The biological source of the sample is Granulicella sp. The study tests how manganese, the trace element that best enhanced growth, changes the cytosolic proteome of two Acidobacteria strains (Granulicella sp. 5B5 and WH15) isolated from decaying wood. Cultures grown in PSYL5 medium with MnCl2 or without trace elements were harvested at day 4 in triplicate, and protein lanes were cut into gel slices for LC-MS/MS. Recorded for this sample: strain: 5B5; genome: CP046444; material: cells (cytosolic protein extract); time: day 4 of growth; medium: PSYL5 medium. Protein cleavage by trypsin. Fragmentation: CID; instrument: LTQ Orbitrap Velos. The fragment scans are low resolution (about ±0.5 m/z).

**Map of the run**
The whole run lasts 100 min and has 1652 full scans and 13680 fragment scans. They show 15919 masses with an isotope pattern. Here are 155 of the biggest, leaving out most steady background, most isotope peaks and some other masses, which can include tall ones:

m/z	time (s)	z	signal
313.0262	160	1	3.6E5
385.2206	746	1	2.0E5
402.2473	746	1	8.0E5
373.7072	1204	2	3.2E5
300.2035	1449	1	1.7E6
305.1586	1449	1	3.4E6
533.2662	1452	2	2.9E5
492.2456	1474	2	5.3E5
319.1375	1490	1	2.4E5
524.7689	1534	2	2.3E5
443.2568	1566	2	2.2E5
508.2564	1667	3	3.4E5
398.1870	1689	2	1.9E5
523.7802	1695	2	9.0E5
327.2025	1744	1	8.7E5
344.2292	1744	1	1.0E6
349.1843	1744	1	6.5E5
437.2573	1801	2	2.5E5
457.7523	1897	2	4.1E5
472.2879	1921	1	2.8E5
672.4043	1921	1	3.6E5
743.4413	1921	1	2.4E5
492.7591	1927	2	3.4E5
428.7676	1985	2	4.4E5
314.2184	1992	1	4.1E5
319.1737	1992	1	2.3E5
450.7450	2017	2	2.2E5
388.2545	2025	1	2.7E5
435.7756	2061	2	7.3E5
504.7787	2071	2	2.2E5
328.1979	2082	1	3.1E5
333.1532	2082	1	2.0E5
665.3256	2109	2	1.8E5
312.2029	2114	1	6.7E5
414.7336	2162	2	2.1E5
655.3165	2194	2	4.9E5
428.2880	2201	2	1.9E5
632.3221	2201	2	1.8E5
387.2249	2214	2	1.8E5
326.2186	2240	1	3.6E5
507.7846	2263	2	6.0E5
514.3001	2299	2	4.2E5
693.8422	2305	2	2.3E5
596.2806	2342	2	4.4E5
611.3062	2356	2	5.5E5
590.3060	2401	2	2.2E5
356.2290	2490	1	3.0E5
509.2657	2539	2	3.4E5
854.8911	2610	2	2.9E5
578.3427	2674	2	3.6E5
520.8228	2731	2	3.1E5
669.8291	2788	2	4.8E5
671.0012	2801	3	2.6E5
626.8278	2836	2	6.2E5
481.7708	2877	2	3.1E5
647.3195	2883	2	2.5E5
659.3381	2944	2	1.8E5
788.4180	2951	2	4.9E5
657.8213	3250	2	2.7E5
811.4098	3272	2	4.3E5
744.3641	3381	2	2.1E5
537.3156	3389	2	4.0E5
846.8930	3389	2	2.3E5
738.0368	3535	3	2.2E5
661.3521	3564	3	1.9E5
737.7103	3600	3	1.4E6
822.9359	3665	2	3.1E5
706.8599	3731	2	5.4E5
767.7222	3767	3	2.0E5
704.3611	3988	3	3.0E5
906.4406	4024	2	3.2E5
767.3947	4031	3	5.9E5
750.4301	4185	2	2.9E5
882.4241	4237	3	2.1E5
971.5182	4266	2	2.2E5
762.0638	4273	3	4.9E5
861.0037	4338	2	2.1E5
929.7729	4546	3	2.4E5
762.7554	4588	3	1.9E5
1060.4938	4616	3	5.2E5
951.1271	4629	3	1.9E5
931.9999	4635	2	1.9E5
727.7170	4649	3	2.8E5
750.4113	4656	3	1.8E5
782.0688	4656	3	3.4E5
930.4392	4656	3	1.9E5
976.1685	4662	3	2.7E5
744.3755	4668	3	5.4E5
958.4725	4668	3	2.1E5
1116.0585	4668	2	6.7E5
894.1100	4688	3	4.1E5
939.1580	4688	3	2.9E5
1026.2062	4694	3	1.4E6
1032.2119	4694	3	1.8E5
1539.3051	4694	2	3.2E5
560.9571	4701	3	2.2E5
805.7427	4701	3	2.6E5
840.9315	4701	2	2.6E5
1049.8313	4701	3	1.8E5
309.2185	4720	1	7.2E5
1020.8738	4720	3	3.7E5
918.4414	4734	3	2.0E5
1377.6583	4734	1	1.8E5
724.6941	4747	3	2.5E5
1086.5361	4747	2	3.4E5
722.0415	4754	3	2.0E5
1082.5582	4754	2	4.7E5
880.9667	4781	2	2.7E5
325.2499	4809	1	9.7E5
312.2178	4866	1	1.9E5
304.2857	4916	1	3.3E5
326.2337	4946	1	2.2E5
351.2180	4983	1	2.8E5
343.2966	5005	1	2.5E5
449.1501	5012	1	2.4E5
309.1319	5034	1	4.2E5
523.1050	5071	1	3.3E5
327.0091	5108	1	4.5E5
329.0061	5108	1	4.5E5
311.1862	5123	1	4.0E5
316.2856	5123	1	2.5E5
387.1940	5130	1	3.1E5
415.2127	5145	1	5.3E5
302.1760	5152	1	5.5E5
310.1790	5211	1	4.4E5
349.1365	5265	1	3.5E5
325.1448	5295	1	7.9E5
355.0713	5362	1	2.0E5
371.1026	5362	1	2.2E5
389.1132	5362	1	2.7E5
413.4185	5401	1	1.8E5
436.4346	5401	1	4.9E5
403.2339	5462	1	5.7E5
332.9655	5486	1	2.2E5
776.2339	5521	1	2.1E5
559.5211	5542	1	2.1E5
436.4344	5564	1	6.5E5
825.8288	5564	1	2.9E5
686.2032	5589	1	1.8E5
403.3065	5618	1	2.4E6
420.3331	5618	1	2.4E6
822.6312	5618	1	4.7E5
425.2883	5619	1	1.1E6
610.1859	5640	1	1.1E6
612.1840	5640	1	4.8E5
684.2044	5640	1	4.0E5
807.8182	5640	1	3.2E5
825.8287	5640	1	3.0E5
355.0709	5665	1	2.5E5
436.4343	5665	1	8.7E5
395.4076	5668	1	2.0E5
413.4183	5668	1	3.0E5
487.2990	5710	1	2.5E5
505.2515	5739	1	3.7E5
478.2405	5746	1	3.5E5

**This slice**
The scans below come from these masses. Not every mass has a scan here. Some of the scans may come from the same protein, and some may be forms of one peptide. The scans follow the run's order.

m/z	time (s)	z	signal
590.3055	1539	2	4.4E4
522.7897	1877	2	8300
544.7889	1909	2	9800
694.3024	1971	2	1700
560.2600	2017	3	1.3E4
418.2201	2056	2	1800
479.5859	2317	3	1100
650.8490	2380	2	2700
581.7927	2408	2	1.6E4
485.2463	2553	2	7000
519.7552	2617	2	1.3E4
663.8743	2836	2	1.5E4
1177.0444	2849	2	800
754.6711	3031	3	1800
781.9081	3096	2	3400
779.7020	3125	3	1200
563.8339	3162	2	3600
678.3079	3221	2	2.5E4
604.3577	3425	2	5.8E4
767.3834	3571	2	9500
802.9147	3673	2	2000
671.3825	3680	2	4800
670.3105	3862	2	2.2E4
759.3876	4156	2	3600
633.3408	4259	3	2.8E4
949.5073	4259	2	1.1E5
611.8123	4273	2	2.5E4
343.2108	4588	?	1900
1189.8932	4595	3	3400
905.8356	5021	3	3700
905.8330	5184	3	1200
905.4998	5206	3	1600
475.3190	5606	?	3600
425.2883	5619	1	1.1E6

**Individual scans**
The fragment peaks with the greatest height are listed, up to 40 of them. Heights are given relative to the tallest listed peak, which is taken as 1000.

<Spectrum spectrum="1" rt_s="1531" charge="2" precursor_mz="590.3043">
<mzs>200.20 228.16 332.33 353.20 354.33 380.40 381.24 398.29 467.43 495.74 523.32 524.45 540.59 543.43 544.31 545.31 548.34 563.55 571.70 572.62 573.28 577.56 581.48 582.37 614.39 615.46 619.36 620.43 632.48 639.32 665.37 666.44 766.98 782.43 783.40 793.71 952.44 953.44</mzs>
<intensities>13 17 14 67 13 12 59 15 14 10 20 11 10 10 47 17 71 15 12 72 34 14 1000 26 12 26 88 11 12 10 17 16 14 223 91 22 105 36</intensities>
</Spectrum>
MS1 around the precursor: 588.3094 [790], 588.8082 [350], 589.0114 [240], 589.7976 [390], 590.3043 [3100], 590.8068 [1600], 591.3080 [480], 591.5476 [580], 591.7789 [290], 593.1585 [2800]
Interpreted peaks: 381.24 (b4-NH3), 544.31 (b5-NH3), 545.31 (b5-NH3 13C), 548.34 (y5), 581.48 (p-H2O++), 615.46 (b6-NH3), 619.36 (y6), 620.43 (y6 13C), 782.43 (y7), 783.40 (y7 13C), 952.44 (y9), 953.44 (y9 13C)
Possible sequences:
1. QVGIYASEGQK (99%)
From: a variant or close relative of Pyruvate dehydrogenase E1 component (GRAN_2871, A0A4V1L5J8, Granulicella sibirica)

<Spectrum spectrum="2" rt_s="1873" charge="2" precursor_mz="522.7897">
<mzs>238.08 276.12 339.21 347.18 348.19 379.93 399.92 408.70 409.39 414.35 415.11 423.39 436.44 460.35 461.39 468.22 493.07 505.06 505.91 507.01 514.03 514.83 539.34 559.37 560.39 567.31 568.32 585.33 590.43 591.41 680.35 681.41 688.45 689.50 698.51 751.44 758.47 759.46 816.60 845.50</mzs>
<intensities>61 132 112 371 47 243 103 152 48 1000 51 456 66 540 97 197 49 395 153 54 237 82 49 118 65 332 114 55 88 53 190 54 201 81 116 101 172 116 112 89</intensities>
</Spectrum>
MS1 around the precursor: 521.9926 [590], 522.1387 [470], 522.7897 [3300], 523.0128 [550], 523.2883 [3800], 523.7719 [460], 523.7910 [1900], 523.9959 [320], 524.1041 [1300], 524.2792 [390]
Interpreted peaks: 276.12 (y2), 339.21 (b3-H2O), 347.18 (y3), 408.70 (y7++), 460.35 (y4), 461.39 (y4 13C), 468.22 (b4-H2O), 514.03 (p-H2O++), 559.37 (y5), 567.31 (b5-H2O), 585.33 (b5), 680.35 (b6-H2O), 688.45 (y6), 689.50 (y6 13C), 698.51 (b6), 751.44 (b7-H2O), 816.60 (y7)
Possible sequences:
1. EVQEVLATR (99%)
From: Outer membrane protein assembly factor BamD (HDF16_000465, A0A7W7ZAJ3, Granulicella aggregans)

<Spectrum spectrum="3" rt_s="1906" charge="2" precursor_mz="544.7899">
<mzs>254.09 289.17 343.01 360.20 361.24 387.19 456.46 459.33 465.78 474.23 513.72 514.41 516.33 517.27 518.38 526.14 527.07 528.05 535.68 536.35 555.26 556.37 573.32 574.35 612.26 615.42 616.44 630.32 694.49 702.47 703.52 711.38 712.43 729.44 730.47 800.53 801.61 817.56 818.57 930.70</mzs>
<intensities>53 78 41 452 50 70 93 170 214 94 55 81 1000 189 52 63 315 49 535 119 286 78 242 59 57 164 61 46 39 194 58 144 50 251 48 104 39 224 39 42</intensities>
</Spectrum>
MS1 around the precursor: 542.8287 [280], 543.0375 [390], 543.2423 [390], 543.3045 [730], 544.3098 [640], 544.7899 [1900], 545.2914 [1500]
Interpreted peaks: 254.09 (b3-H2O), 289.17 (y2), 360.20 (y3), 361.24 (y3 13C), 387.19 (b4), 459.33 (y4), 465.78 (y9++), 474.23 (b5), 516.33 (y5), 517.27 (y5 13C), 535.68 (p-H2O++), 555.26 (b6-H2O), 556.37 (b6-H2O 13C), 573.32 (b6), 574.35 (b6 13C), 612.26 (b7-H2O), 615.42 (y6), 616.44 (y6 13C), 630.32 (b7), 702.47 (y7), 703.52 (y7 13C), 711.38 (b8-H2O), 729.44 (b8), 730.47 (b8 13C), 800.53 (b9), 801.61 (b9 13C), 817.56 (y8), 818.57 (y8 13C)
Possible sequences:
1. GTLDSVGVANR (99%)
From: Small ribosomal subunit protein uS12 (rpsL, A0A7W7ZA58, Granulicella aggregans)

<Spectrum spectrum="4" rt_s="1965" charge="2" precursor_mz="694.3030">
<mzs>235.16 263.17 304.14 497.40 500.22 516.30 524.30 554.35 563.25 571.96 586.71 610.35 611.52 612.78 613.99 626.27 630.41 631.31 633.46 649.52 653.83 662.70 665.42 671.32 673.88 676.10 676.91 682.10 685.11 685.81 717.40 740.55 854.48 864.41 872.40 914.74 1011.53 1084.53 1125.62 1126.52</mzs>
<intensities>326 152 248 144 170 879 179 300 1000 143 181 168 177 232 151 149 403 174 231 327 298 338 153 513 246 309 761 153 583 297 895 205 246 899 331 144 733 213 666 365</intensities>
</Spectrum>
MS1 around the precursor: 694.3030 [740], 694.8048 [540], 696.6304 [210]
Interpreted peaks: 235.16 (a2), 263.17 (b2), 304.14 (y2), 497.40 (y8-H2O++), 516.30 (y4), 524.30 (b4), 554.35 (y9-H2O++), 563.25 (y9++), 612.78 (y10++), 630.41 (y5), 631.31 (y5 13C), 671.32 (b5), 685.11 (p-H2O++), 717.40 (y6), 854.48 (b7-H2O), 864.41 (y7), 872.40 (b7), 1011.53 (y8), 1084.53 (b9), 1125.62 (y9), 1126.52 (y9 13C)
Possible sequences:
1. YVNFM(+15.99)SNPDER (99%)
From: Alpha-amylase family protein (GRAN_1943, A0A4Q0T4P0, Granulicella sibirica)

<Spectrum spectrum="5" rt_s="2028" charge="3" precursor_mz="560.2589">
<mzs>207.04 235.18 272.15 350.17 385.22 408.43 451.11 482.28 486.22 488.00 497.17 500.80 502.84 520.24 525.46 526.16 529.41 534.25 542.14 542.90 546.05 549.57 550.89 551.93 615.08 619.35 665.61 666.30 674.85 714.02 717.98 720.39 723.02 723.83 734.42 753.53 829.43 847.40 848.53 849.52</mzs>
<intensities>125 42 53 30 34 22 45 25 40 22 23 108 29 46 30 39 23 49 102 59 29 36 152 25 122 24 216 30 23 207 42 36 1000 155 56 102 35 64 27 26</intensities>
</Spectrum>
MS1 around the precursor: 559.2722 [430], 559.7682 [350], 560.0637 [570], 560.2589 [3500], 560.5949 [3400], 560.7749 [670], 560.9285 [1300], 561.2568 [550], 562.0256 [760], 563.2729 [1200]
Interpreted peaks: 207.04 (a2), 235.18 (b2), 350.17 (b3), 451.11 (b4), 500.80 (y8++), 615.08 (y10++), 665.61 (y11++), 714.02 (y12-H2O++), 723.02 (y12++)
Possible sequences:
1. SFDTIDNAPEERER (90%)
From: Elongation factor Tu (tuf, A0A7W7ZAR6, Granulicella aggregans)

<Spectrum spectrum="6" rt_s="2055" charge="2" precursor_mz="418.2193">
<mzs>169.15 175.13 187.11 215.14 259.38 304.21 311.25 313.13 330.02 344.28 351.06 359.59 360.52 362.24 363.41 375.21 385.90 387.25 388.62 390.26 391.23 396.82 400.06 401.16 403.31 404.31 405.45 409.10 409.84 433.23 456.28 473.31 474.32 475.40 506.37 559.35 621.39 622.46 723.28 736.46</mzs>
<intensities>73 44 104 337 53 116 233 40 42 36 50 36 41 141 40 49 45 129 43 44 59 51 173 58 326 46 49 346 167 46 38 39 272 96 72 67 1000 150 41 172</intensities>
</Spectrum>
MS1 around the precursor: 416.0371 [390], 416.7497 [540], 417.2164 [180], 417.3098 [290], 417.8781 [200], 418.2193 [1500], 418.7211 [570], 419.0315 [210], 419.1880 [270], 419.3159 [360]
Interpreted peaks: 175.13 (y1), 187.11 (a2), 215.14 (b2), 304.21 (y2), 311.25 (y5++), 344.28 (b3-H2O), 362.24 (b3), 363.41 (b3 13C), 403.31 (y3), 404.31 (y3 13C), 409.10 (p-H2O++), 433.23 (b4), 456.28 (y4-H2O), 474.32 (y4), 475.40 (y4 13C), 621.39 (y5), 622.46 (y5 13C), 736.46 (y6)
Possible sequences:
1. VDFAVER (99%)
From: Arginine decarboxylase (HDF16_002720, A0A7W7ZDP8, Granulicella aggregans)

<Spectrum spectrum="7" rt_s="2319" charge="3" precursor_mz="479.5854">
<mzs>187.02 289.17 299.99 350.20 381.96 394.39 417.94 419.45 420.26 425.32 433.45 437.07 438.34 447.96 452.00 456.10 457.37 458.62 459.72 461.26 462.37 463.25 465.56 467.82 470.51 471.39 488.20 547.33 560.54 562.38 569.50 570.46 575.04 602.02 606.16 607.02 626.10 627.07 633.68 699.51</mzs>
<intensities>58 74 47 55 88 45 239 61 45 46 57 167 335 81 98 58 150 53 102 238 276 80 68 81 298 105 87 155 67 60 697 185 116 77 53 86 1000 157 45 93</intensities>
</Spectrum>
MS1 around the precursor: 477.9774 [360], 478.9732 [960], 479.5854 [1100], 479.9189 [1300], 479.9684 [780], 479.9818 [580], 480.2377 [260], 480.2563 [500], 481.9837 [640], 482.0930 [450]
Interpreted peaks: 187.02 (b2), 289.17 (y3), 299.99 (b3), 381.96 (b7++ or y7++), 417.94 (y11+++ or y4), 438.34 (y8++), 488.20 (y9++), 547.33 (y5), 562.38 (b5), 569.50 (y10++), 575.04 (b10++), 626.10 (y11++)
Possible sequences:
1. GEIYVLSKEEGGR (99%)
From: Elongation factor Tu (tuf, A0A7W7ZAR6, Granulicella aggregans)

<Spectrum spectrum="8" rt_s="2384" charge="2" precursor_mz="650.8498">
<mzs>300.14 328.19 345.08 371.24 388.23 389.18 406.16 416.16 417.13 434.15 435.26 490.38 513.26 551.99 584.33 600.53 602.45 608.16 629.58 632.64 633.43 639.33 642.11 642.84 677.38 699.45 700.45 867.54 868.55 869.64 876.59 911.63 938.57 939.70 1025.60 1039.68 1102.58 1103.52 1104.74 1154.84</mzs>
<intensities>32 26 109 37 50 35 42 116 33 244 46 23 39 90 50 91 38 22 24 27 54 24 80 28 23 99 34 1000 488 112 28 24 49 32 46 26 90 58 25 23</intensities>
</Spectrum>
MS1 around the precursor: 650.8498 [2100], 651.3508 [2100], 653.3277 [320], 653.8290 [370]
Interpreted peaks: 345.08 (b4-H2O), 406.16 (a5), 416.16 (b5-H2O), 417.13 (b5-H2O 13C), 434.15 (b5), 435.26 (b5 13C), 513.26 (b6-H2O), 699.45 (y6), 700.45 (y6 13C), 867.54 (y8), 868.55 (y8 13C), 911.63 (b10), 938.57 (y9), 939.70 (y9 13C), 1025.60 (y10), 1039.68 (b11)
Possible sequences:
1. FGASAPAPLVQDK (99%)
From: a variant or close relative of Transketolase (HDF16_003974, A0A7W8E550, Granulicella aggregans)

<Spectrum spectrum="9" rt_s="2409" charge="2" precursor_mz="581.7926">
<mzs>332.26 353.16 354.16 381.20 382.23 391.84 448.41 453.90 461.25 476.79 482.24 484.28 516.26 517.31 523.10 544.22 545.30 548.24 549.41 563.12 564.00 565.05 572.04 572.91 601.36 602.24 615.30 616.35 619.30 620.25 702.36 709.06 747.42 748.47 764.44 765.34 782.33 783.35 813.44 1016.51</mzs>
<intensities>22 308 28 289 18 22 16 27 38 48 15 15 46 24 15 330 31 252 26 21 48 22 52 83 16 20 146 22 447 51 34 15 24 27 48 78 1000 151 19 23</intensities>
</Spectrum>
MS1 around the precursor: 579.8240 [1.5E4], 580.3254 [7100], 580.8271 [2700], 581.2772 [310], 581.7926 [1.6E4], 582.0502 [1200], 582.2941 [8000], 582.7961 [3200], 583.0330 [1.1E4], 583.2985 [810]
Against scan 1, the neutral mass is about 17.02 Da lighter. Recurring here: scan 1's y5, y6 and y7.
Interpreted peaks: 332.26 (y3), 353.16 (a4), 381.20 (b4), 382.23 (b4 13C), 391.84 (y7++), 461.25 (y4), 476.79 (y9++), 516.26 (a5), 544.22 (b5), 545.30 (b5 13C), 548.24 (y5), 549.41 (y5 13C), 572.91 (p-H2O++), 602.24 (y6-NH3), 615.30 (b6), 616.35 (b6 13C), 619.30 (y6), 620.25 (y6 13C), 702.36 (b7), 764.44 (y7-H2O), 765.34 (y7-NH3), 782.33 (y7), 783.35 (y7 13C), 813.44 (b8-H2O), 1016.51 (b10)
Possible sequences:
1. (-17.03)-QVGIYASEGQK (99%)
From: a variant or close relative of Pyruvate dehydrogenase E1 component (GRAN_2871, A0A4V1L5J8, Granulicella sibirica)

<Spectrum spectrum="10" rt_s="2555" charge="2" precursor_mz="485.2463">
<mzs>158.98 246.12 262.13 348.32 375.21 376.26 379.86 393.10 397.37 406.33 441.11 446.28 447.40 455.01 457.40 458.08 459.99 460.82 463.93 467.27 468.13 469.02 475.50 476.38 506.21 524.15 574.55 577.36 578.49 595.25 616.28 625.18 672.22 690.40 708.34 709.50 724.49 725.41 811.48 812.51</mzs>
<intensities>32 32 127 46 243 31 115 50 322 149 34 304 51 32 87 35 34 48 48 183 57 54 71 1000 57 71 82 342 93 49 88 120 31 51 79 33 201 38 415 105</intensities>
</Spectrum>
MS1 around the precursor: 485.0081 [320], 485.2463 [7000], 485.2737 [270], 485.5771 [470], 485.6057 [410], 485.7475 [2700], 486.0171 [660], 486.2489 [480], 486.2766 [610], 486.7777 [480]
Interpreted peaks: 158.98 (b2), 246.12 (b3), 262.13 (y2), 375.21 (y3), 376.26 (y3 13C), 393.10 (b4), 397.37 (y7-H2O++), 406.33 (y7++), 446.28 (y4), 447.40 (y4 13C), 476.38 (p-H2O++), 506.21 (b5-H2O), 524.15 (b5), 577.36 (y5), 578.49 (y5 13C), 595.25 (b6), 690.40 (b7-H2O), 708.34 (b7), 709.50 (b7 13C), 724.49 (y6), 725.41 (y6 13C), 811.48 (y7), 812.51 (y7 13C)
Possible sequences:
1. SASFMALSR (99%)
From: Transketolase (HDF16_003974, A0A7W8E550, Granulicella aggregans)

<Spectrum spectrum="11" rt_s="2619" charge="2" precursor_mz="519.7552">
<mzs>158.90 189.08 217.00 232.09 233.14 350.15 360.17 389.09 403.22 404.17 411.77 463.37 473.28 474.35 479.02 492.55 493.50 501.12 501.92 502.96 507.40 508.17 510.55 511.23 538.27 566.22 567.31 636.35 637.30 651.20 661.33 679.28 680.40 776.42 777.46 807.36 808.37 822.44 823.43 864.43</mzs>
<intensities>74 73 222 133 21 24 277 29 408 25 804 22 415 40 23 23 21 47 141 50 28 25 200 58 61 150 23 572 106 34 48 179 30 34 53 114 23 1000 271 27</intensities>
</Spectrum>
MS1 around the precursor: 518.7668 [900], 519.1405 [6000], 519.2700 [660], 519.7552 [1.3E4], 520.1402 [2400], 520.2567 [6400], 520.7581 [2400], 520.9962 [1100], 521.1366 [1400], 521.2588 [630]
Interpreted peaks: 189.08 (a2), 217.00 (b2), 232.09 (y2), 360.17 (y3), 403.22 (b3), 404.17 (b3 13C), 411.77 (y6++), 473.28 (y4), 474.35 (y4 13C), 510.55 (p-H2O++), 538.27 (a4), 566.22 (b4), 567.31 (b4 13C), 636.35 (y5), 637.30 (y5 13C), 661.33 (b5-H2O), 679.28 (b5), 680.40 (b5 13C), 807.36 (b6), 808.37 (b6 13C), 822.44 (y6), 823.43 (y6 13C), 864.43 (b7)
Possible sequences:
1. SEWYLQGR (99%)
From: Small ribosomal subunit protein uS3 (rpsC, A0A7W8E2E5, Granulicella aggregans)

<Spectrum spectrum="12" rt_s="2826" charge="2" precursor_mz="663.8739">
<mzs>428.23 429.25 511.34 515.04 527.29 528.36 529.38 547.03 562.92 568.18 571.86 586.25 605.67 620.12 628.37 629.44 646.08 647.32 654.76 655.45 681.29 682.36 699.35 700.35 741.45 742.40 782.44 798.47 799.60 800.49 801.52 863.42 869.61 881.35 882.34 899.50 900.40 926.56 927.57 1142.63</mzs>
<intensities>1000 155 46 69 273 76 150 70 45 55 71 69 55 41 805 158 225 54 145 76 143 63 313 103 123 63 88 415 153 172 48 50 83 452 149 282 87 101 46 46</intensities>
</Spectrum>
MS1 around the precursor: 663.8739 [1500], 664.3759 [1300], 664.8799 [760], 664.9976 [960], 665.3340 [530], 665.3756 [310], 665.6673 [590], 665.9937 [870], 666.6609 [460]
Interpreted peaks: 428.23 (y4), 429.25 (y4 13C), 511.34 (b6-H2O), 527.29 (y5), 528.36 (y5 13C), 529.38 (b6), 562.92 (y12-H2O++), 568.18 (b7-H2O), 571.86 (y12++), 586.25 (b7), 628.37 (y6), 629.44 (y6 13C), 654.76 (p-H2O++), 681.29 (b8-H2O), 699.35 (b8), 700.35 (b8 13C), 741.45 (y7), 742.40 (y7 13C), 782.44 (b9-H2O), 798.47 (y8), 799.60 (y8 13C), 800.49 (b9), 801.52 (b9 13C), 869.61 (y9), 899.50 (b10), 900.40 (b10 13C), 926.56 (y10), 927.57 (y10 13C), 1142.63 (y12)
Possible sequences:
1. AIDTGAGITVPVGR (99%)
From: ATP synthase subunit beta (atpD, A0A7W7Z9G7, Granulicella aggregans)

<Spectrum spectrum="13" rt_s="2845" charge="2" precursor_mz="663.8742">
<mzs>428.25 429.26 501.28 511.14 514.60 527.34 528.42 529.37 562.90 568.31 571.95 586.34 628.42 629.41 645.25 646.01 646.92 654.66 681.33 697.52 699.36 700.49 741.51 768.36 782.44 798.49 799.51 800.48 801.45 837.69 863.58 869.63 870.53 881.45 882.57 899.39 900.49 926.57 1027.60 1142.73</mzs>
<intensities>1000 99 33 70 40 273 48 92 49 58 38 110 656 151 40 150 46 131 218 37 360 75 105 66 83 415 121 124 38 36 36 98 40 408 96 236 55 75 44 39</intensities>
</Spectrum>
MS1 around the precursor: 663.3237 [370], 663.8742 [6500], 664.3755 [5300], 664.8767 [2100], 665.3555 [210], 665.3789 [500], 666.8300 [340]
Same precursor as scan 12 and at about the same time. Recurring here: that scan's y5, y6, y7, y8, y9, y10, y12 and y12++.
Interpreted peaks: 428.25 (y4), 429.26 (y4 13C), 501.28 (a6), 511.14 (b6-H2O), 527.34 (y5), 528.42 (y5 13C), 529.37 (b6), 562.90 (y12-H2O++), 568.31 (b7-H2O), 571.95 (y12++), 586.34 (b7), 628.42 (y6), 629.41 (y6 13C), 654.66 (p-H2O++), 681.33 (b8-H2O), 699.36 (b8), 700.49 (b8 13C), 741.51 (y7), 782.44 (b9-H2O), 798.49 (y8), 799.51 (y8 13C), 800.48 (b9), 801.45 (b9 13C), 869.63 (y9), 870.53 (y9 13C), 881.45 (b10-H2O), 882.57 (b10-H2O 13C), 899.39 (b10), 900.49 (b10 13C), 926.57 (y10), 1027.60 (y11), 1142.73 (y12)
Possible sequences:
1. AIDTGAGITVPVGR (99%)
From: ATP synthase subunit beta (atpD, A0A7W7Z9G7, Granulicella aggregans)

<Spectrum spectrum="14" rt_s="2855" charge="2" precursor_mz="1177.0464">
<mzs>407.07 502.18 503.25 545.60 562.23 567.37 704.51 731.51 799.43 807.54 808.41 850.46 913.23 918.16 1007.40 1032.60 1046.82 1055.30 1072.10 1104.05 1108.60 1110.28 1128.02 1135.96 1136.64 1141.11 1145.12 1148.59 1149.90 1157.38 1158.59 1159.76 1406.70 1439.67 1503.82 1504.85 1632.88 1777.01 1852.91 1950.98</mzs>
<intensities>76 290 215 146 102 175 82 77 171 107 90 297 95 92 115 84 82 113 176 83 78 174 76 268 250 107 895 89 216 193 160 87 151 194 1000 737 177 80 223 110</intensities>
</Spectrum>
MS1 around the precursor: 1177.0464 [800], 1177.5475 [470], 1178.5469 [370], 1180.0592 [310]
Interpreted peaks: 502.18 (b5), 545.60 (y4), 731.51 (y6), 807.54 (y14-H2O++), 850.46 (b8), 1007.40 (y8), 1055.30 (y19++), 1108.60 (y9), 1406.70 (y12), 1503.82 (y13), 1504.85 (y13 13C), 1777.01 (y15-H2O), 1950.98 (y17)
Possible sequences:
1. M(+15.99)PSAVGYQPNLATEM(+15.99)GELQER (90%)
From: ATP synthase subunit beta (atpD, A0A7W7Z9G7, Granulicella aggregans)

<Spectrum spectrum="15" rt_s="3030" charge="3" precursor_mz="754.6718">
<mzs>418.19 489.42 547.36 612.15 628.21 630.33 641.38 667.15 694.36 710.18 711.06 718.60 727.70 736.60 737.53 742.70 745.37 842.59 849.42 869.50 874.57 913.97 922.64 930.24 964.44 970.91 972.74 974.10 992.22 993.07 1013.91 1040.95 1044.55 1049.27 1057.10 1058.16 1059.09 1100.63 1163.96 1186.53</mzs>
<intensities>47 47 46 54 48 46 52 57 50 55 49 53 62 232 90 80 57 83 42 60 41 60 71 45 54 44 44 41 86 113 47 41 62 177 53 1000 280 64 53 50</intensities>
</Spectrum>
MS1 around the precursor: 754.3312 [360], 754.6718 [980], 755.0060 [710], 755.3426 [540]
Interpreted peaks: 418.19 (y4), 547.36 (y5), 630.33 (b6), 694.36 (y6), 742.70 (y13-H2O++), 992.22 (b18-H2O++), 1049.27 (b19-H2O++), 1058.16 (b19++), 1186.53 (y10)
Possible sequences:
1. QAPAFDEQSTSEEM(+15.99)FETGIK isolated at M+1 (90%)
From: ATP synthase subunit beta (atpD, A0A7W7Z9G7, Granulicella aggregans)

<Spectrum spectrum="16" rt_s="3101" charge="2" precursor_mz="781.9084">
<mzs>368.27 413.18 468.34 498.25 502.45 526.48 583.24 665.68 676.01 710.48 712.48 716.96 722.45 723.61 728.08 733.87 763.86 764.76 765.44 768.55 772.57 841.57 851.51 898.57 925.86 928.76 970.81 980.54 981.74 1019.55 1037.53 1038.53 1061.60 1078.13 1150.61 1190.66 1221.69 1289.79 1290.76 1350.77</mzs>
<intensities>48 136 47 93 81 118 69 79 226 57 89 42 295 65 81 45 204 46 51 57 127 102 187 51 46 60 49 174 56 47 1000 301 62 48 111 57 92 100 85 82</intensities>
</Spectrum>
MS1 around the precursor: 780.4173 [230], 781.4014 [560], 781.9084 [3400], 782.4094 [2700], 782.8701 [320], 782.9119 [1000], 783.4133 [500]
Interpreted peaks: 413.18 (b4), 502.45 (y4), 526.48 (b5), 712.48 (b7), 722.45 (y6), 723.61 (y6 13C), 841.57 (b8), 851.51 (y7), 898.57 (b9), 980.54 (y8), 981.74 (y8 13C), 1019.55 (y9-H2O), 1037.53 (y9), 1038.53 (y9 13C), 1061.60 (b10), 1150.61 (y10), 1190.66 (b11), 1221.69 (y11), 1289.79 (b12), 1290.76 (b12 13C)
Possible sequences:
1. LIN(+0.98)AIGEEGYEVVR (95%)
From: Arginine decarboxylase (HDF16_002720, A0A7W7ZDP8, Granulicella aggregans)

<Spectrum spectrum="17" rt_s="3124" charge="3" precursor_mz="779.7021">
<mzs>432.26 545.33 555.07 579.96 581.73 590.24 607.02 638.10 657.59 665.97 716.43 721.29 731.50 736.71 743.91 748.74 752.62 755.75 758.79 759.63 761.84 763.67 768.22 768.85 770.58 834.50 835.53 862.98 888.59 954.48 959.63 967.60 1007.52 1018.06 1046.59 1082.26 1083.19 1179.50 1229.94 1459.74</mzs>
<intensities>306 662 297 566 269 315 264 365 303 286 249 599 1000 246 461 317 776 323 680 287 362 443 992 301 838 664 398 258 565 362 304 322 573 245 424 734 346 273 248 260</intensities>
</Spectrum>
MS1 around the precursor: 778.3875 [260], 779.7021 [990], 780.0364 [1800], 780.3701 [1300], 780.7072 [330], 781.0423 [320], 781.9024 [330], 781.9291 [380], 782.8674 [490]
Against scan 14, the neutral mass is about 15.99 Da lighter. Shared peaks include scan 14's y4, y6 and y8. Shifted by that mass: scan 14's b8 to 834.50.
Interpreted peaks: 432.26 (y3), 545.33 (y4), 555.07 (y9++), 579.96 (b11++), 581.73 (y10-NH3++ or y10-H2O++), 590.24 (y10++), 665.97 (b13++), 731.50 (y6), 752.62 (y13++), 834.50 (b8), 835.53 (b8 13C), 1007.52 (y8), 1082.26 (b20++), 1179.50 (y10), 1459.74 (b14)
Possible sequences:
1. MPSAVGYQPNLATEM(+15.99)GELQER (90%)
From: ATP synthase subunit beta (atpD, A0A7W7Z9G7, Granulicella aggregans)

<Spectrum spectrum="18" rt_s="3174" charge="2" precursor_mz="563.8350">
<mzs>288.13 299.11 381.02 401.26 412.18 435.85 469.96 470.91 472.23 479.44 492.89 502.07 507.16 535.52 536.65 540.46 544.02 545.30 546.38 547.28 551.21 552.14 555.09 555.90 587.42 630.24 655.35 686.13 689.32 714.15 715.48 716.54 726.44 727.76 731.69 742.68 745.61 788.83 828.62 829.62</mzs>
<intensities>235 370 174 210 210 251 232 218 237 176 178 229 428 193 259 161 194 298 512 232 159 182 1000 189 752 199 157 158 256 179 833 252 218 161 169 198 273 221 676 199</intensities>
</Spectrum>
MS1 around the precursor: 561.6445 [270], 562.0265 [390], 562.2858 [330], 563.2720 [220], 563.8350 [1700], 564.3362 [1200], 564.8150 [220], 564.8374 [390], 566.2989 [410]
Interpreted peaks: 288.13 (y2), 299.11 (b3), 401.26 (y3), 412.18 (b4), 472.23 (y4), 507.16 (y9++), 540.46 (b5), 555.09 (p-H2O++), 587.42 (y5), 655.35 (b6), 715.48 (y6), 716.54 (y6 13C), 726.44 (b7), 828.62 (y7), 829.62 (y7 13C)
Possible sequences:
1. LGQLQDALLR (99%)
From: Uncharacterized protein (DUF885 family) (HDF16_003172, A0A7W8E3Y2, Granulicella aggregans)

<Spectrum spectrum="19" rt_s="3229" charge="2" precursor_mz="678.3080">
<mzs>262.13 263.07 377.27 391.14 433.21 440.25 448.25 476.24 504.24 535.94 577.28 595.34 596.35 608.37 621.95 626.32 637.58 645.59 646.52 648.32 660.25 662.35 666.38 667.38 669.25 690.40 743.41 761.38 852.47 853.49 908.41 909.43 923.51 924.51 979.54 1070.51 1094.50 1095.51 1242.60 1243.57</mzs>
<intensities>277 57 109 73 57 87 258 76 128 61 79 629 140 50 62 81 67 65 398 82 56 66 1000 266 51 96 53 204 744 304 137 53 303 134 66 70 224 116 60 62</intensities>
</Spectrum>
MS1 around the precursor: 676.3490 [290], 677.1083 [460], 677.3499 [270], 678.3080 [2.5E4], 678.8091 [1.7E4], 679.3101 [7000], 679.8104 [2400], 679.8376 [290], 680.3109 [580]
Interpreted peaks: 262.13 (y2), 377.27 (y3), 433.21 (b4), 448.25 (y4), 476.24 (a5), 504.24 (b5), 535.94 (y9++), 577.28 (y5-H2O), 595.34 (y5), 596.35 (y5 13C), 621.95 (y11++), 648.32 (y6-H2O), 662.35 (a6), 666.38 (y6), 667.38 (y6 13C), 669.25 (p-H2O++), 690.40 (b6), 743.41 (b7-H2O), 761.38 (b7), 852.47 (y7), 853.49 (y7 13C), 908.41 (b8), 909.43 (b8 13C), 923.51 (y8), 924.51 (y8 13C), 979.54 (b9), 1070.51 (y9), 1094.50 (b10), 1095.51 (b10 13C), 1242.60 (y11)
Possible sequences:
1. IGDM(+15.99)AWAFADSR (99%)
From: Pyruvate dehydrogenase E1 component (GRAN_2871, A0A4V1L5J8, Granulicella sibirica)

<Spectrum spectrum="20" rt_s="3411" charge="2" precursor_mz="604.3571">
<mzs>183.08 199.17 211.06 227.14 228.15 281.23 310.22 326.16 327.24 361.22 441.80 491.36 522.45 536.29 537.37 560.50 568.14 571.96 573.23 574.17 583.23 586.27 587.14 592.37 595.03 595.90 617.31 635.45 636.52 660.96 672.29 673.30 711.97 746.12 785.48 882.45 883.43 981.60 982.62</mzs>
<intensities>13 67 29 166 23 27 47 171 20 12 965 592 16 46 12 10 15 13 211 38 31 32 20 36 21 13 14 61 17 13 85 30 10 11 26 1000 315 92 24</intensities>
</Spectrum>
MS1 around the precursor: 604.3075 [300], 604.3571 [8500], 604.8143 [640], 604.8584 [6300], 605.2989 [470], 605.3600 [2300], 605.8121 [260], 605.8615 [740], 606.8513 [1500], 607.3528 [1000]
Interpreted peaks: 199.17 (a2), 227.14 (b2), 326.16 (b3), 361.22 (y3), 441.80 (y8++), 491.36 (y9++), 536.29 (b5), 537.37 (b5 13C), 573.23 (y5), 574.17 (y5 13C), 635.45 (b6), 636.52 (b6 13C), 672.29 (y6), 673.30 (y6 13C), 785.48 (y7), 882.45 (y8), 883.43 (y8 13C), 981.60 (y9), 982.62 (y9 13C)
Possible sequences:
1. LIVPIVPDEGR (99%)
From: Pyruvate dehydrogenase E1 component (GRAN_2871, A0A4V1L5J8, Granulicella sibirica)

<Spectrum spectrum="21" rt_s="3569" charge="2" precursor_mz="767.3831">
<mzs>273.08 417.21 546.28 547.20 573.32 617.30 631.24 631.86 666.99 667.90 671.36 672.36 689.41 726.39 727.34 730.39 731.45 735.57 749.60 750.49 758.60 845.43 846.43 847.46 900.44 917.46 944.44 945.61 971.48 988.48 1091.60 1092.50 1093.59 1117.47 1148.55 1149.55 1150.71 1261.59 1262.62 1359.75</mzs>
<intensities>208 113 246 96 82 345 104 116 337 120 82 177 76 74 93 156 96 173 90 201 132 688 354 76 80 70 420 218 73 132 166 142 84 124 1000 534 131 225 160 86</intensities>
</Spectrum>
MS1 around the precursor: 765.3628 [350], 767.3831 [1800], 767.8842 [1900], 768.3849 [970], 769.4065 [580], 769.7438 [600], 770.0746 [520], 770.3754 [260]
Interpreted peaks: 273.08 (b3), 417.21 (y3), 546.28 (y4), 547.20 (y4 13C), 573.32 (b6-NH3), 617.30 (y5), 631.24 (y11++), 666.99 (y12++), 671.36 (b7-H2O), 672.36 (b7-NH3), 689.41 (b7), 730.39 (y6), 731.45 (y6 13C), 758.60 (p-H2O++), 845.43 (y7), 846.43 (y7 13C), 900.44 (b9-NH3), 917.46 (b9), 944.44 (y8), 945.61 (y8 13C), 971.48 (b10-NH3), 988.48 (b10), 1091.60 (y9), 1092.50 (y9 13C), 1117.47 (b11), 1148.55 (y10), 1149.55 (y10 13C), 1261.59 (y11), 1262.62 (y11 13C), 1359.75 (b13)
Possible sequences:
1. SNALGM(+15.99)VDLAELER (99%)
From: Probable glycine dehydrogenase (decarboxylating) subunit 2 (gcvPB, A0A4Q0T7H5, Granulicella sibirica)

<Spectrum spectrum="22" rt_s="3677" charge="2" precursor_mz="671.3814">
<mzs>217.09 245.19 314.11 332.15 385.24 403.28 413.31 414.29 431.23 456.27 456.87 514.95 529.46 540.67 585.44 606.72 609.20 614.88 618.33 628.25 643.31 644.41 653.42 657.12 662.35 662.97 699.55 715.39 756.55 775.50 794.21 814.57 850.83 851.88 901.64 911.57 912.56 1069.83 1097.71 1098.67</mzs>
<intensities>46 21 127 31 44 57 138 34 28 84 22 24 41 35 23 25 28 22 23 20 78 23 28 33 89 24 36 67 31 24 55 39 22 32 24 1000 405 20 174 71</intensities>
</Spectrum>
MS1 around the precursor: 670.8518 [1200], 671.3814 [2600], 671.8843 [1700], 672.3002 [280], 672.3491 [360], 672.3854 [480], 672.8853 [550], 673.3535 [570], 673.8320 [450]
Interpreted peaks: 217.09 (a2), 245.19 (b2), 314.11 (b3-H2O), 332.15 (b3), 403.28 (a4), 413.31 (b4-H2O), 414.29 (b4-H2O 13C), 431.23 (b4), 456.27 (y9++), 529.46 (y5), 614.88 (y12++), 662.35 (p-H2O++), 715.39 (y7), 814.57 (y8), 911.57 (y9), 912.56 (y9 13C), 1097.71 (y11), 1098.67 (y11 13C)
Possible sequences:
1. IMSVPVGEALIGR (99%)
From: ATP synthase subunit alpha (atpA, A0A7W7Z9Q5, Granulicella aggregans)

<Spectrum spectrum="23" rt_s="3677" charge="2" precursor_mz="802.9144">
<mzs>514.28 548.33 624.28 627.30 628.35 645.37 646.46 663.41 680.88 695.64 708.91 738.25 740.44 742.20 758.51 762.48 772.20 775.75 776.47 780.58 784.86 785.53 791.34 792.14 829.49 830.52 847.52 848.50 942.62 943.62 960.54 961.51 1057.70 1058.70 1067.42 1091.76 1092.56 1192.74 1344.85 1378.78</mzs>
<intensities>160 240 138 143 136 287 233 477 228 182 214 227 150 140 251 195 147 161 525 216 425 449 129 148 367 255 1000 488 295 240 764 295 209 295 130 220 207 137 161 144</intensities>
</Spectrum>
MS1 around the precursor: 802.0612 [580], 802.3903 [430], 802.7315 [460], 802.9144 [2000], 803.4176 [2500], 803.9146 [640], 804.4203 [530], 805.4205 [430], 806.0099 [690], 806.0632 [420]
Interpreted peaks: 514.28 (b5), 548.33 (y5), 627.30 (b6-H2O), 645.37 (b6), 663.41 (y6), 740.44 (b7-H2O), 758.51 (b7), 776.47 (y7), 829.49 (b8), 847.52 (y8), 848.50 (y8 13C), 942.62 (b9), 960.54 (y9), 961.51 (y9 13C), 1057.70 (b10), 1091.76 (y10), 1192.74 (y11), 1344.85 (b13), 1378.78 (y13)
Possible sequences:
1. LIDATMIAIDGTENK (99%)
From: Enolase (eno, A0A7W7ZDN5, Granulicella aggregans)

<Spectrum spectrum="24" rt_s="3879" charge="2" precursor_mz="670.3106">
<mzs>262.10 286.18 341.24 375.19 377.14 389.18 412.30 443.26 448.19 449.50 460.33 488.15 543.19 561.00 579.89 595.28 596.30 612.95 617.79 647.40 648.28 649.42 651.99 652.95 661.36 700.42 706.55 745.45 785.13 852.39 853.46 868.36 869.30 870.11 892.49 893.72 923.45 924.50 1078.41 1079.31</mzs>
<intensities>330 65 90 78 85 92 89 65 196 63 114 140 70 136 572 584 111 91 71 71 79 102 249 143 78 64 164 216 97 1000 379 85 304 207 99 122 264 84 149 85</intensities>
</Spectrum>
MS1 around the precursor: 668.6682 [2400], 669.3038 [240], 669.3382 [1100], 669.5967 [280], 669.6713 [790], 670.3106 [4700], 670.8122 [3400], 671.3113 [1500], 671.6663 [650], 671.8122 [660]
Relative to scan 19, the neutral mass is about 15.99 Da lighter. The peaks in common include scan 19's y2, y3, y4, y5, y7 and y8. Shifted by that mass: that scan's b5 to 488.15, b7 to 745.45, b8 to 892.49, b10 to 1078.41.
Interpreted peaks: 262.10 (y2), 286.18 (b3), 377.14 (y3), 389.18 (a4), 448.19 (y4), 488.15 (b5), 595.28 (y5), 596.30 (y5 13C), 648.28 (y6-H2O), 661.36 (p-H2O++), 745.45 (b7), 852.39 (y7), 853.46 (y7 13C), 892.49 (b8), 923.45 (y8), 924.50 (y8 13C), 1078.41 (b10), 1079.31 (b10 13C)
Possible sequences:
1. IGDMAWAFADSR (99%)
From: Pyruvate dehydrogenase E1 component (GRAN_2871, A0A4V1L5J8, Granulicella sibirica)

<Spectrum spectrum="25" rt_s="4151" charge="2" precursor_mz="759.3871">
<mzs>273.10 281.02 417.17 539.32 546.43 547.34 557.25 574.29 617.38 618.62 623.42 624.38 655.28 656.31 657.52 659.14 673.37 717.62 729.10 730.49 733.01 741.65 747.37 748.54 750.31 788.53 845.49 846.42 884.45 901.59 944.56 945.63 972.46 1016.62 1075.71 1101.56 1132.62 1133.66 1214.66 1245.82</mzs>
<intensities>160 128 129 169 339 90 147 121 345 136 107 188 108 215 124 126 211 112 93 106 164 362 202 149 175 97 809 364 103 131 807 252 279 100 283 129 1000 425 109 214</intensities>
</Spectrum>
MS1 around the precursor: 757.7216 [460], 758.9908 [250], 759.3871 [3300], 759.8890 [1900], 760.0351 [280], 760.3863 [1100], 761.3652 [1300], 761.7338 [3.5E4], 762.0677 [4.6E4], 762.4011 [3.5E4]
Against scan 21, this peptide measures about 15.99 Da lighter. Shared peaks include scan 21's b3, y3, y4, y5, y6, y7 and y8. Shifted by that mass: scan 21's b7 to 673.37, b9 to 901.59, b10 to 972.46, b11 to 1101.56, y9 to 1075.71.
Interpreted peaks: 273.10 (b3), 417.17 (y3), 546.43 (y4), 547.34 (y4 13C), 557.25 (b6-NH3), 574.29 (b6), 617.38 (y5), 623.42 (y11++), 655.28 (b7-H2O), 656.31 (b7-NH3), 659.14 (y12++), 673.37 (b7), 730.49 (y6), 750.31 (p-H2O++), 788.53 (b8), 845.49 (y7), 846.42 (y7 13C), 884.45 (b9-NH3), 901.59 (b9), 944.56 (y8), 945.63 (y8 13C), 972.46 (b10), 1075.71 (y9), 1101.56 (b11), 1132.62 (y10), 1133.66 (y10 13C), 1214.66 (b12), 1245.82 (y11)
Possible sequences:
1. SNALGMVDLAELER (99%)
From: Probable glycine dehydrogenase (decarboxylating) subunit 2 (gcvPB, A0A4Q0T7H5, Granulicella sibirica)

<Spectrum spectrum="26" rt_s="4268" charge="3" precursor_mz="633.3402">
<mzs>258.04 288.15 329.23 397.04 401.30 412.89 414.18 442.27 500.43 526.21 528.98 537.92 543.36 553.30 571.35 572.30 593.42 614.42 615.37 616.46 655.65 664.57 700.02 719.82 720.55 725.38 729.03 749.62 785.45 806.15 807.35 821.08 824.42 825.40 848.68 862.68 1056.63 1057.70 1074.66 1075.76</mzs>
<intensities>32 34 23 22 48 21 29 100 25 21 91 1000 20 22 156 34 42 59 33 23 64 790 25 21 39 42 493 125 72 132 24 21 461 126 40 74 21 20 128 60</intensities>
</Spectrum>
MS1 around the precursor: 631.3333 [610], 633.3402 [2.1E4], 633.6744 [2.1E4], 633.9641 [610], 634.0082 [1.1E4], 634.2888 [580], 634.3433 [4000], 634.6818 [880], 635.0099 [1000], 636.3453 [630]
Interpreted peaks: 258.04 (b3), 288.15 (y2), 329.23 (b4), 401.30 (y3), 412.89 (b9++), 442.27 (b5), 500.43 (y4), 528.98 (y9-H2O++), 537.92 (y9++), 553.30 (b6-H2O), 571.35 (b6), 572.30 (b6 13C), 614.42 (y5), 664.57 (y12++), 700.02 (b14++), 725.38 (b8), 729.03 (y13++), 749.62 (b15++), 785.45 (y14++), 806.15 (b16++), 821.08 (y15++), 824.42 (b9), 825.40 (b9 13C), 862.68 (b17++), 1056.63 (y9-H2O), 1074.66 (y9), 1075.76 (y9 13C)
Possible sequences:
1. GEAAIEPGVPESFNVLIR (99%)
From: DNA-directed RNA polymerase subunit beta (rpoB, A0A4Q0T5U3, Granulicella sibirica)

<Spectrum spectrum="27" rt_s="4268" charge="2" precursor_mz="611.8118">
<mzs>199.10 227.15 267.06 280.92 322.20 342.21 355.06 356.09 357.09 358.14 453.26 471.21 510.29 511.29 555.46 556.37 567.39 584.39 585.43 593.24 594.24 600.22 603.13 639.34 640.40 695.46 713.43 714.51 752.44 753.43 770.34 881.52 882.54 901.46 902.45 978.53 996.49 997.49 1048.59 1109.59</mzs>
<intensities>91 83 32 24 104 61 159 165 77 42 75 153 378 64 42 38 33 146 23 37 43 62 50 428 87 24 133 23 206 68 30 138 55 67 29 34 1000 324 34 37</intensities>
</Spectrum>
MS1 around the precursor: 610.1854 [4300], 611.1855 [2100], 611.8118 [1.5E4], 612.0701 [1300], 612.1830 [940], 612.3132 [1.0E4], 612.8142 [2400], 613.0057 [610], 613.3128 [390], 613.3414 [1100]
Interpreted peaks: 199.10 (a2), 227.15 (b2), 322.20 (y2), 342.21 (b3), 471.21 (b4), 510.29 (y4), 511.29 (y4 13C), 555.46 (y9++), 584.39 (b5), 585.43 (b5 13C), 639.34 (y5), 640.40 (y5 13C), 695.46 (b6-H2O), 713.43 (b6), 714.51 (b6 13C), 752.44 (y6), 770.34 (b7), 881.52 (y7), 882.54 (y7 13C), 901.46 (b8), 902.45 (b8 13C), 978.53 (y8-H2O), 996.49 (y8), 997.49 (y8 13C), 1048.59 (b9), 1109.59 (y9)
Possible sequences:
1. IIDELEGMFR (99%)
From: Pyruvate dehydrogenase E1 component (GRAN_2871, A0A4V1L5J8, Granulicella sibirica)

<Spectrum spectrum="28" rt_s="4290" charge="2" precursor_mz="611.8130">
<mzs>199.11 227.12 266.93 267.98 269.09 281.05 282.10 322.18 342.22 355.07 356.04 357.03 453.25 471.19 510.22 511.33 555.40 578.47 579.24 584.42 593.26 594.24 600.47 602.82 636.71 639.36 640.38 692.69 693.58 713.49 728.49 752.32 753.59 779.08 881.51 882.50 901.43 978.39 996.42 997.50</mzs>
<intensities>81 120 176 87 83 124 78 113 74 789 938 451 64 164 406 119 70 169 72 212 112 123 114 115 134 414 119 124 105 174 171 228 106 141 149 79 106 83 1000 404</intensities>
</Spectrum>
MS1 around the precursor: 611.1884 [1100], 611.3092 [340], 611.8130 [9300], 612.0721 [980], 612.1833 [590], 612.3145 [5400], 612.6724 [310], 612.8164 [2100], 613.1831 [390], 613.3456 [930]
The same precursor as scan 27 and at about the same time. Shared peaks include that scan's b8, y2, y4, y5, y6, y7, y8 and y9++.
Interpreted peaks: 199.11 (a2), 227.12 (b2), 322.18 (y2), 342.22 (b3), 471.19 (b4), 510.22 (y4), 511.33 (y4 13C), 555.40 (y9++), 584.42 (b5), 602.82 (p-H2O++), 639.36 (y5), 640.38 (y5 13C), 713.49 (b6), 752.32 (y6), 881.51 (y7), 882.50 (y7 13C), 901.43 (b8), 978.39 (y8-H2O), 996.42 (y8), 997.50 (y8 13C)
Possible sequences:
1. IIDELEGMFR (99%)
From: Pyruvate dehydrogenase E1 component (GRAN_2871, A0A4V1L5J8, Granulicella sibirica)

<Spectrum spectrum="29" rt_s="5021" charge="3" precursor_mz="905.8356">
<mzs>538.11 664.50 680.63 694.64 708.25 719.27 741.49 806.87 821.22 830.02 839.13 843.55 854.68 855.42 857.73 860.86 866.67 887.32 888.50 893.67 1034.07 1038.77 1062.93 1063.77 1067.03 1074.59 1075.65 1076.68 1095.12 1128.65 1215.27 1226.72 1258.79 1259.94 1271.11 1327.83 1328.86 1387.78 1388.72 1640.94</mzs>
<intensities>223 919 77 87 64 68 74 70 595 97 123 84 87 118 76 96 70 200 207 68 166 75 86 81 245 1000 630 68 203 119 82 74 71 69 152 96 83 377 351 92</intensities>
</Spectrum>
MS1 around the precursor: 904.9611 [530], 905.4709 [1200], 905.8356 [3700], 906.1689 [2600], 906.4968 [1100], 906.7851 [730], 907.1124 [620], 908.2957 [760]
Interpreted peaks: 538.11 (b10++ or y9++), 664.50 (y12++), 694.64 (b13++), 821.22 (y15++ or b16++), 1062.93 (y20++), 1074.59 (y9 or b10), 1128.65 (b11-NH3), 1258.79 (b12), 1259.94 (b12 13C), 1271.11 (b24++), 1327.83 (y12), 1328.86 (y12 13C), 1387.78 (b13), 1388.72 (b13 13C), 1640.94 (y15 or b16)
Possible sequences:
1. IYEAIVKGEAAIEPGVPESFNVLIR isolated at M+1 (70%)
2. IYEAIVKGEAAIEPGVPESFN(+0.98)VLIR (10%)
3. something unlisted (20%)
From: DNA-directed RNA polymerase subunit beta (rpoB, A0A4Q0T5U3, Granulicella sibirica)

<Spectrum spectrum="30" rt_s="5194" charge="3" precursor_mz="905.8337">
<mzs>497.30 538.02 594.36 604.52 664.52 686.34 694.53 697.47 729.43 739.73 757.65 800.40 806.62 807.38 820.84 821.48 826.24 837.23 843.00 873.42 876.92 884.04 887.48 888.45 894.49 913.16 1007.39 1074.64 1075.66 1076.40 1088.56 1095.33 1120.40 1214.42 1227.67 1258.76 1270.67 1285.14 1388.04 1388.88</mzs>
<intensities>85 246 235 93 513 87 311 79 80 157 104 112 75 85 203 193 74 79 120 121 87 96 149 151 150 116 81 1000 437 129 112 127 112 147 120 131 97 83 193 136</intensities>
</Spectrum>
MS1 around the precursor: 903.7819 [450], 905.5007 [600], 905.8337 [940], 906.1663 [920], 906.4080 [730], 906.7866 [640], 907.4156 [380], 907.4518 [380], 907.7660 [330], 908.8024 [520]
Interpreted peaks: 538.02 (b10++ or y9++), 664.52 (y12++), 694.53 (b13++), 820.84 (y15++ or b16++), 1074.64 (y9 or b10), 1214.42 (b23++), 1258.76 (b12), 1270.67 (b24++)
Possible sequences:
1. IYEAIVKGEAAIEPGVPESFNVLIR isolated at M+1 (55%)
2. IYEAIVKGEAAIEPGVPESFN(+0.98)VLIR (30%)
3. something unlisted (15%)
From: DNA-directed RNA polymerase subunit beta (rpoB, A0A4Q0T5U3, Granulicella sibirica)

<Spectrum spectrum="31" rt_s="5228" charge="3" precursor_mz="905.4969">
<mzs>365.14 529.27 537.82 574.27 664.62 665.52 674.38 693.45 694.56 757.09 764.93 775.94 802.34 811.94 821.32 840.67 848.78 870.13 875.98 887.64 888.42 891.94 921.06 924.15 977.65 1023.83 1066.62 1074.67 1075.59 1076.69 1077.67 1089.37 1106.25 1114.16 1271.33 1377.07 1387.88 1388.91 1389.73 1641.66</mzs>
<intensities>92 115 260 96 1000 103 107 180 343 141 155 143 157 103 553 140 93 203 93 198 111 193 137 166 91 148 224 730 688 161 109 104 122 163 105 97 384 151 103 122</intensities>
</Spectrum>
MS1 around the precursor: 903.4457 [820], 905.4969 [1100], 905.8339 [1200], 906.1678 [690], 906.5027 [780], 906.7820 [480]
Interpreted peaks: 537.82 (b10++ or y9++), 664.62 (y12++), 694.56 (b13++), 811.94 (b16-H2O++ or y15-H2O++), 821.32 (y15++ or b16++), 848.78 (y7), 921.06 (y17++), 977.65 (y8), 1074.67 (y9 or b10), 1387.88 (b13), 1388.91 (b13 13C)
Possible sequences:
1. IYEAIVKGEAAIEPGVPESFNVLIR (80%)
2. something unlisted (20%)
From: DNA-directed RNA polymerase subunit beta (rpoB, A0A4Q0T5U3, Granulicella sibirica), if the peptide is right

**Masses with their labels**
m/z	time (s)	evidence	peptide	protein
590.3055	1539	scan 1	QVGIYASEGQK	a variant or close relative of Pyruvate dehydrogenase E1 component (A0A4V1L5J8)
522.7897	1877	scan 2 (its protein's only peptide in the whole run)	EVQEVLATR	Outer membrane protein assembly factor BamD (A0A7W7ZAJ3) (rests on one peptide)
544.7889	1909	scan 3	GTLDSVGVANR	rpsL
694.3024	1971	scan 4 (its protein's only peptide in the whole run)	YVNFM(+15.99)SNPDER	Alpha-amylase family protein (A0A4Q0T4P0) (rests on one peptide)
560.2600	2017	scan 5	SFDTIDNAPEERER	tuf
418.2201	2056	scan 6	VDFAVER	Arginine decarboxylase (A0A7W7ZDP8)
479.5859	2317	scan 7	GEIYVLSKEEGGR	tuf
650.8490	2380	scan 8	FGASAPAPLVQDK	a variant or close relative of Transketolase (A0A7W8E550)
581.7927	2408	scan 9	(-17.03)-QVGIYASEGQK	a variant or close relative of Pyruvate dehydrogenase E1 component (A0A4V1L5J8)
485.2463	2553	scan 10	SASFMALSR	Transketolase (A0A7W8E550)
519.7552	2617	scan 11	SEWYLQGR	rpsC
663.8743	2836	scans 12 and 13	AIDTGAGITVPVGR	atpD
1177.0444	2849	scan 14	M(+15.99)PSAVGYQPNLATEM(+15.99)GELQER	atpD
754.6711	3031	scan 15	QAPAFDEQSTSEEM(+15.99)FETGIK isolated at M+1	atpD
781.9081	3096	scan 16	LIN(+0.98)AIGEEGYEVVR	Arginine decarboxylase (A0A7W7ZDP8)
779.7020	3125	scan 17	MPSAVGYQPNLATEM(+15.99)GELQER	atpD
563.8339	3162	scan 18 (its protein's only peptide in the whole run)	LGQLQDALLR	Uncharacterized protein (DUF885 family) (A0A7W8E3Y2) (rests on one peptide)
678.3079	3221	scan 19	IGDM(+15.99)AWAFADSR	Pyruvate dehydrogenase E1 component (A0A4V1L5J8)
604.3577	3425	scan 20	LIVPIVPDEGR	Pyruvate dehydrogenase E1 component (A0A4V1L5J8)
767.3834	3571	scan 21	SNALGM(+15.99)VDLAELER	gcvPB
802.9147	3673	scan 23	LIDATMIAIDGTENK	eno
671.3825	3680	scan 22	IMSVPVGEALIGR	atpA
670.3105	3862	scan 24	IGDMAWAFADSR	Pyruvate dehydrogenase E1 component (A0A4V1L5J8)
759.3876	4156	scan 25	SNALGMVDLAELER	gcvPB
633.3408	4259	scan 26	GEAAIEPGVPESFNVLIR	rpoB
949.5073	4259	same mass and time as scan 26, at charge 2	GEAAIEPGVPESFNVLIR	rpoB
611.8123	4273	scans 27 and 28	IIDELEGMFR	Pyruvate dehydrogenase E1 component (A0A4V1L5J8)
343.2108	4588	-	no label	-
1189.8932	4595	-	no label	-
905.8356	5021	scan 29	IYEAIVKGEAAIEPGVPESFNVLIR isolated at M+1 (uncertain)	rpoB
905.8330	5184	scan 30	IYEAIVKGEAAIEPGVPESFNVLIR isolated at M+1 (uncertain)	rpoB
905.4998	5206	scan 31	IYEAIVKGEAAIEPGVPESFNVLIR (uncertain)	rpoB, if the peptide is right
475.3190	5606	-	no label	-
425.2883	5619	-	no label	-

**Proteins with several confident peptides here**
- Scans 1, 9, 19, 20, 24, 27 and 28: 4 peptides of Pyruvate dehydrogenase E1 component (GRAN_2871, A0A4V1L5J8, Granulicella sibirica) or of its close relatives.
- Scans 5 and 7: 2 peptides of Elongation factor Tu (tuf, A0A7W7ZAR6, Granulicella aggregans). These scans cover residues 47-60 and 308-320 of its 395 residues.
- Scans 6 and 16: 2 peptides of Arginine decarboxylase (HDF16_002720, A0A7W7ZDP8, Granulicella aggregans). These scans cover residues 28-41 and 132-138 of its 809 residues.
- Scans 8 and 10: 2 peptides of Transketolase (HDF16_003974, A0A7W8E550, Granulicella aggregans) or of its close relatives.
- Scans 12, 13, 14, 15 and 17: 3 peptides of ATP synthase subunit beta (atpD, A0A7W7Z9G7, Granulicella aggregans). These scans cover residues 77-90, 121-140 and 278-298 of its 480 residues.
- Scans 26, 29 and 30: 2 peptides of DNA-directed RNA polymerase subunit beta (rpoB, A0A4Q0T5U3, Granulicella sibirica). These scans cover residues 1437-1461 of its 1490 residues. Scan 31 may belong here too.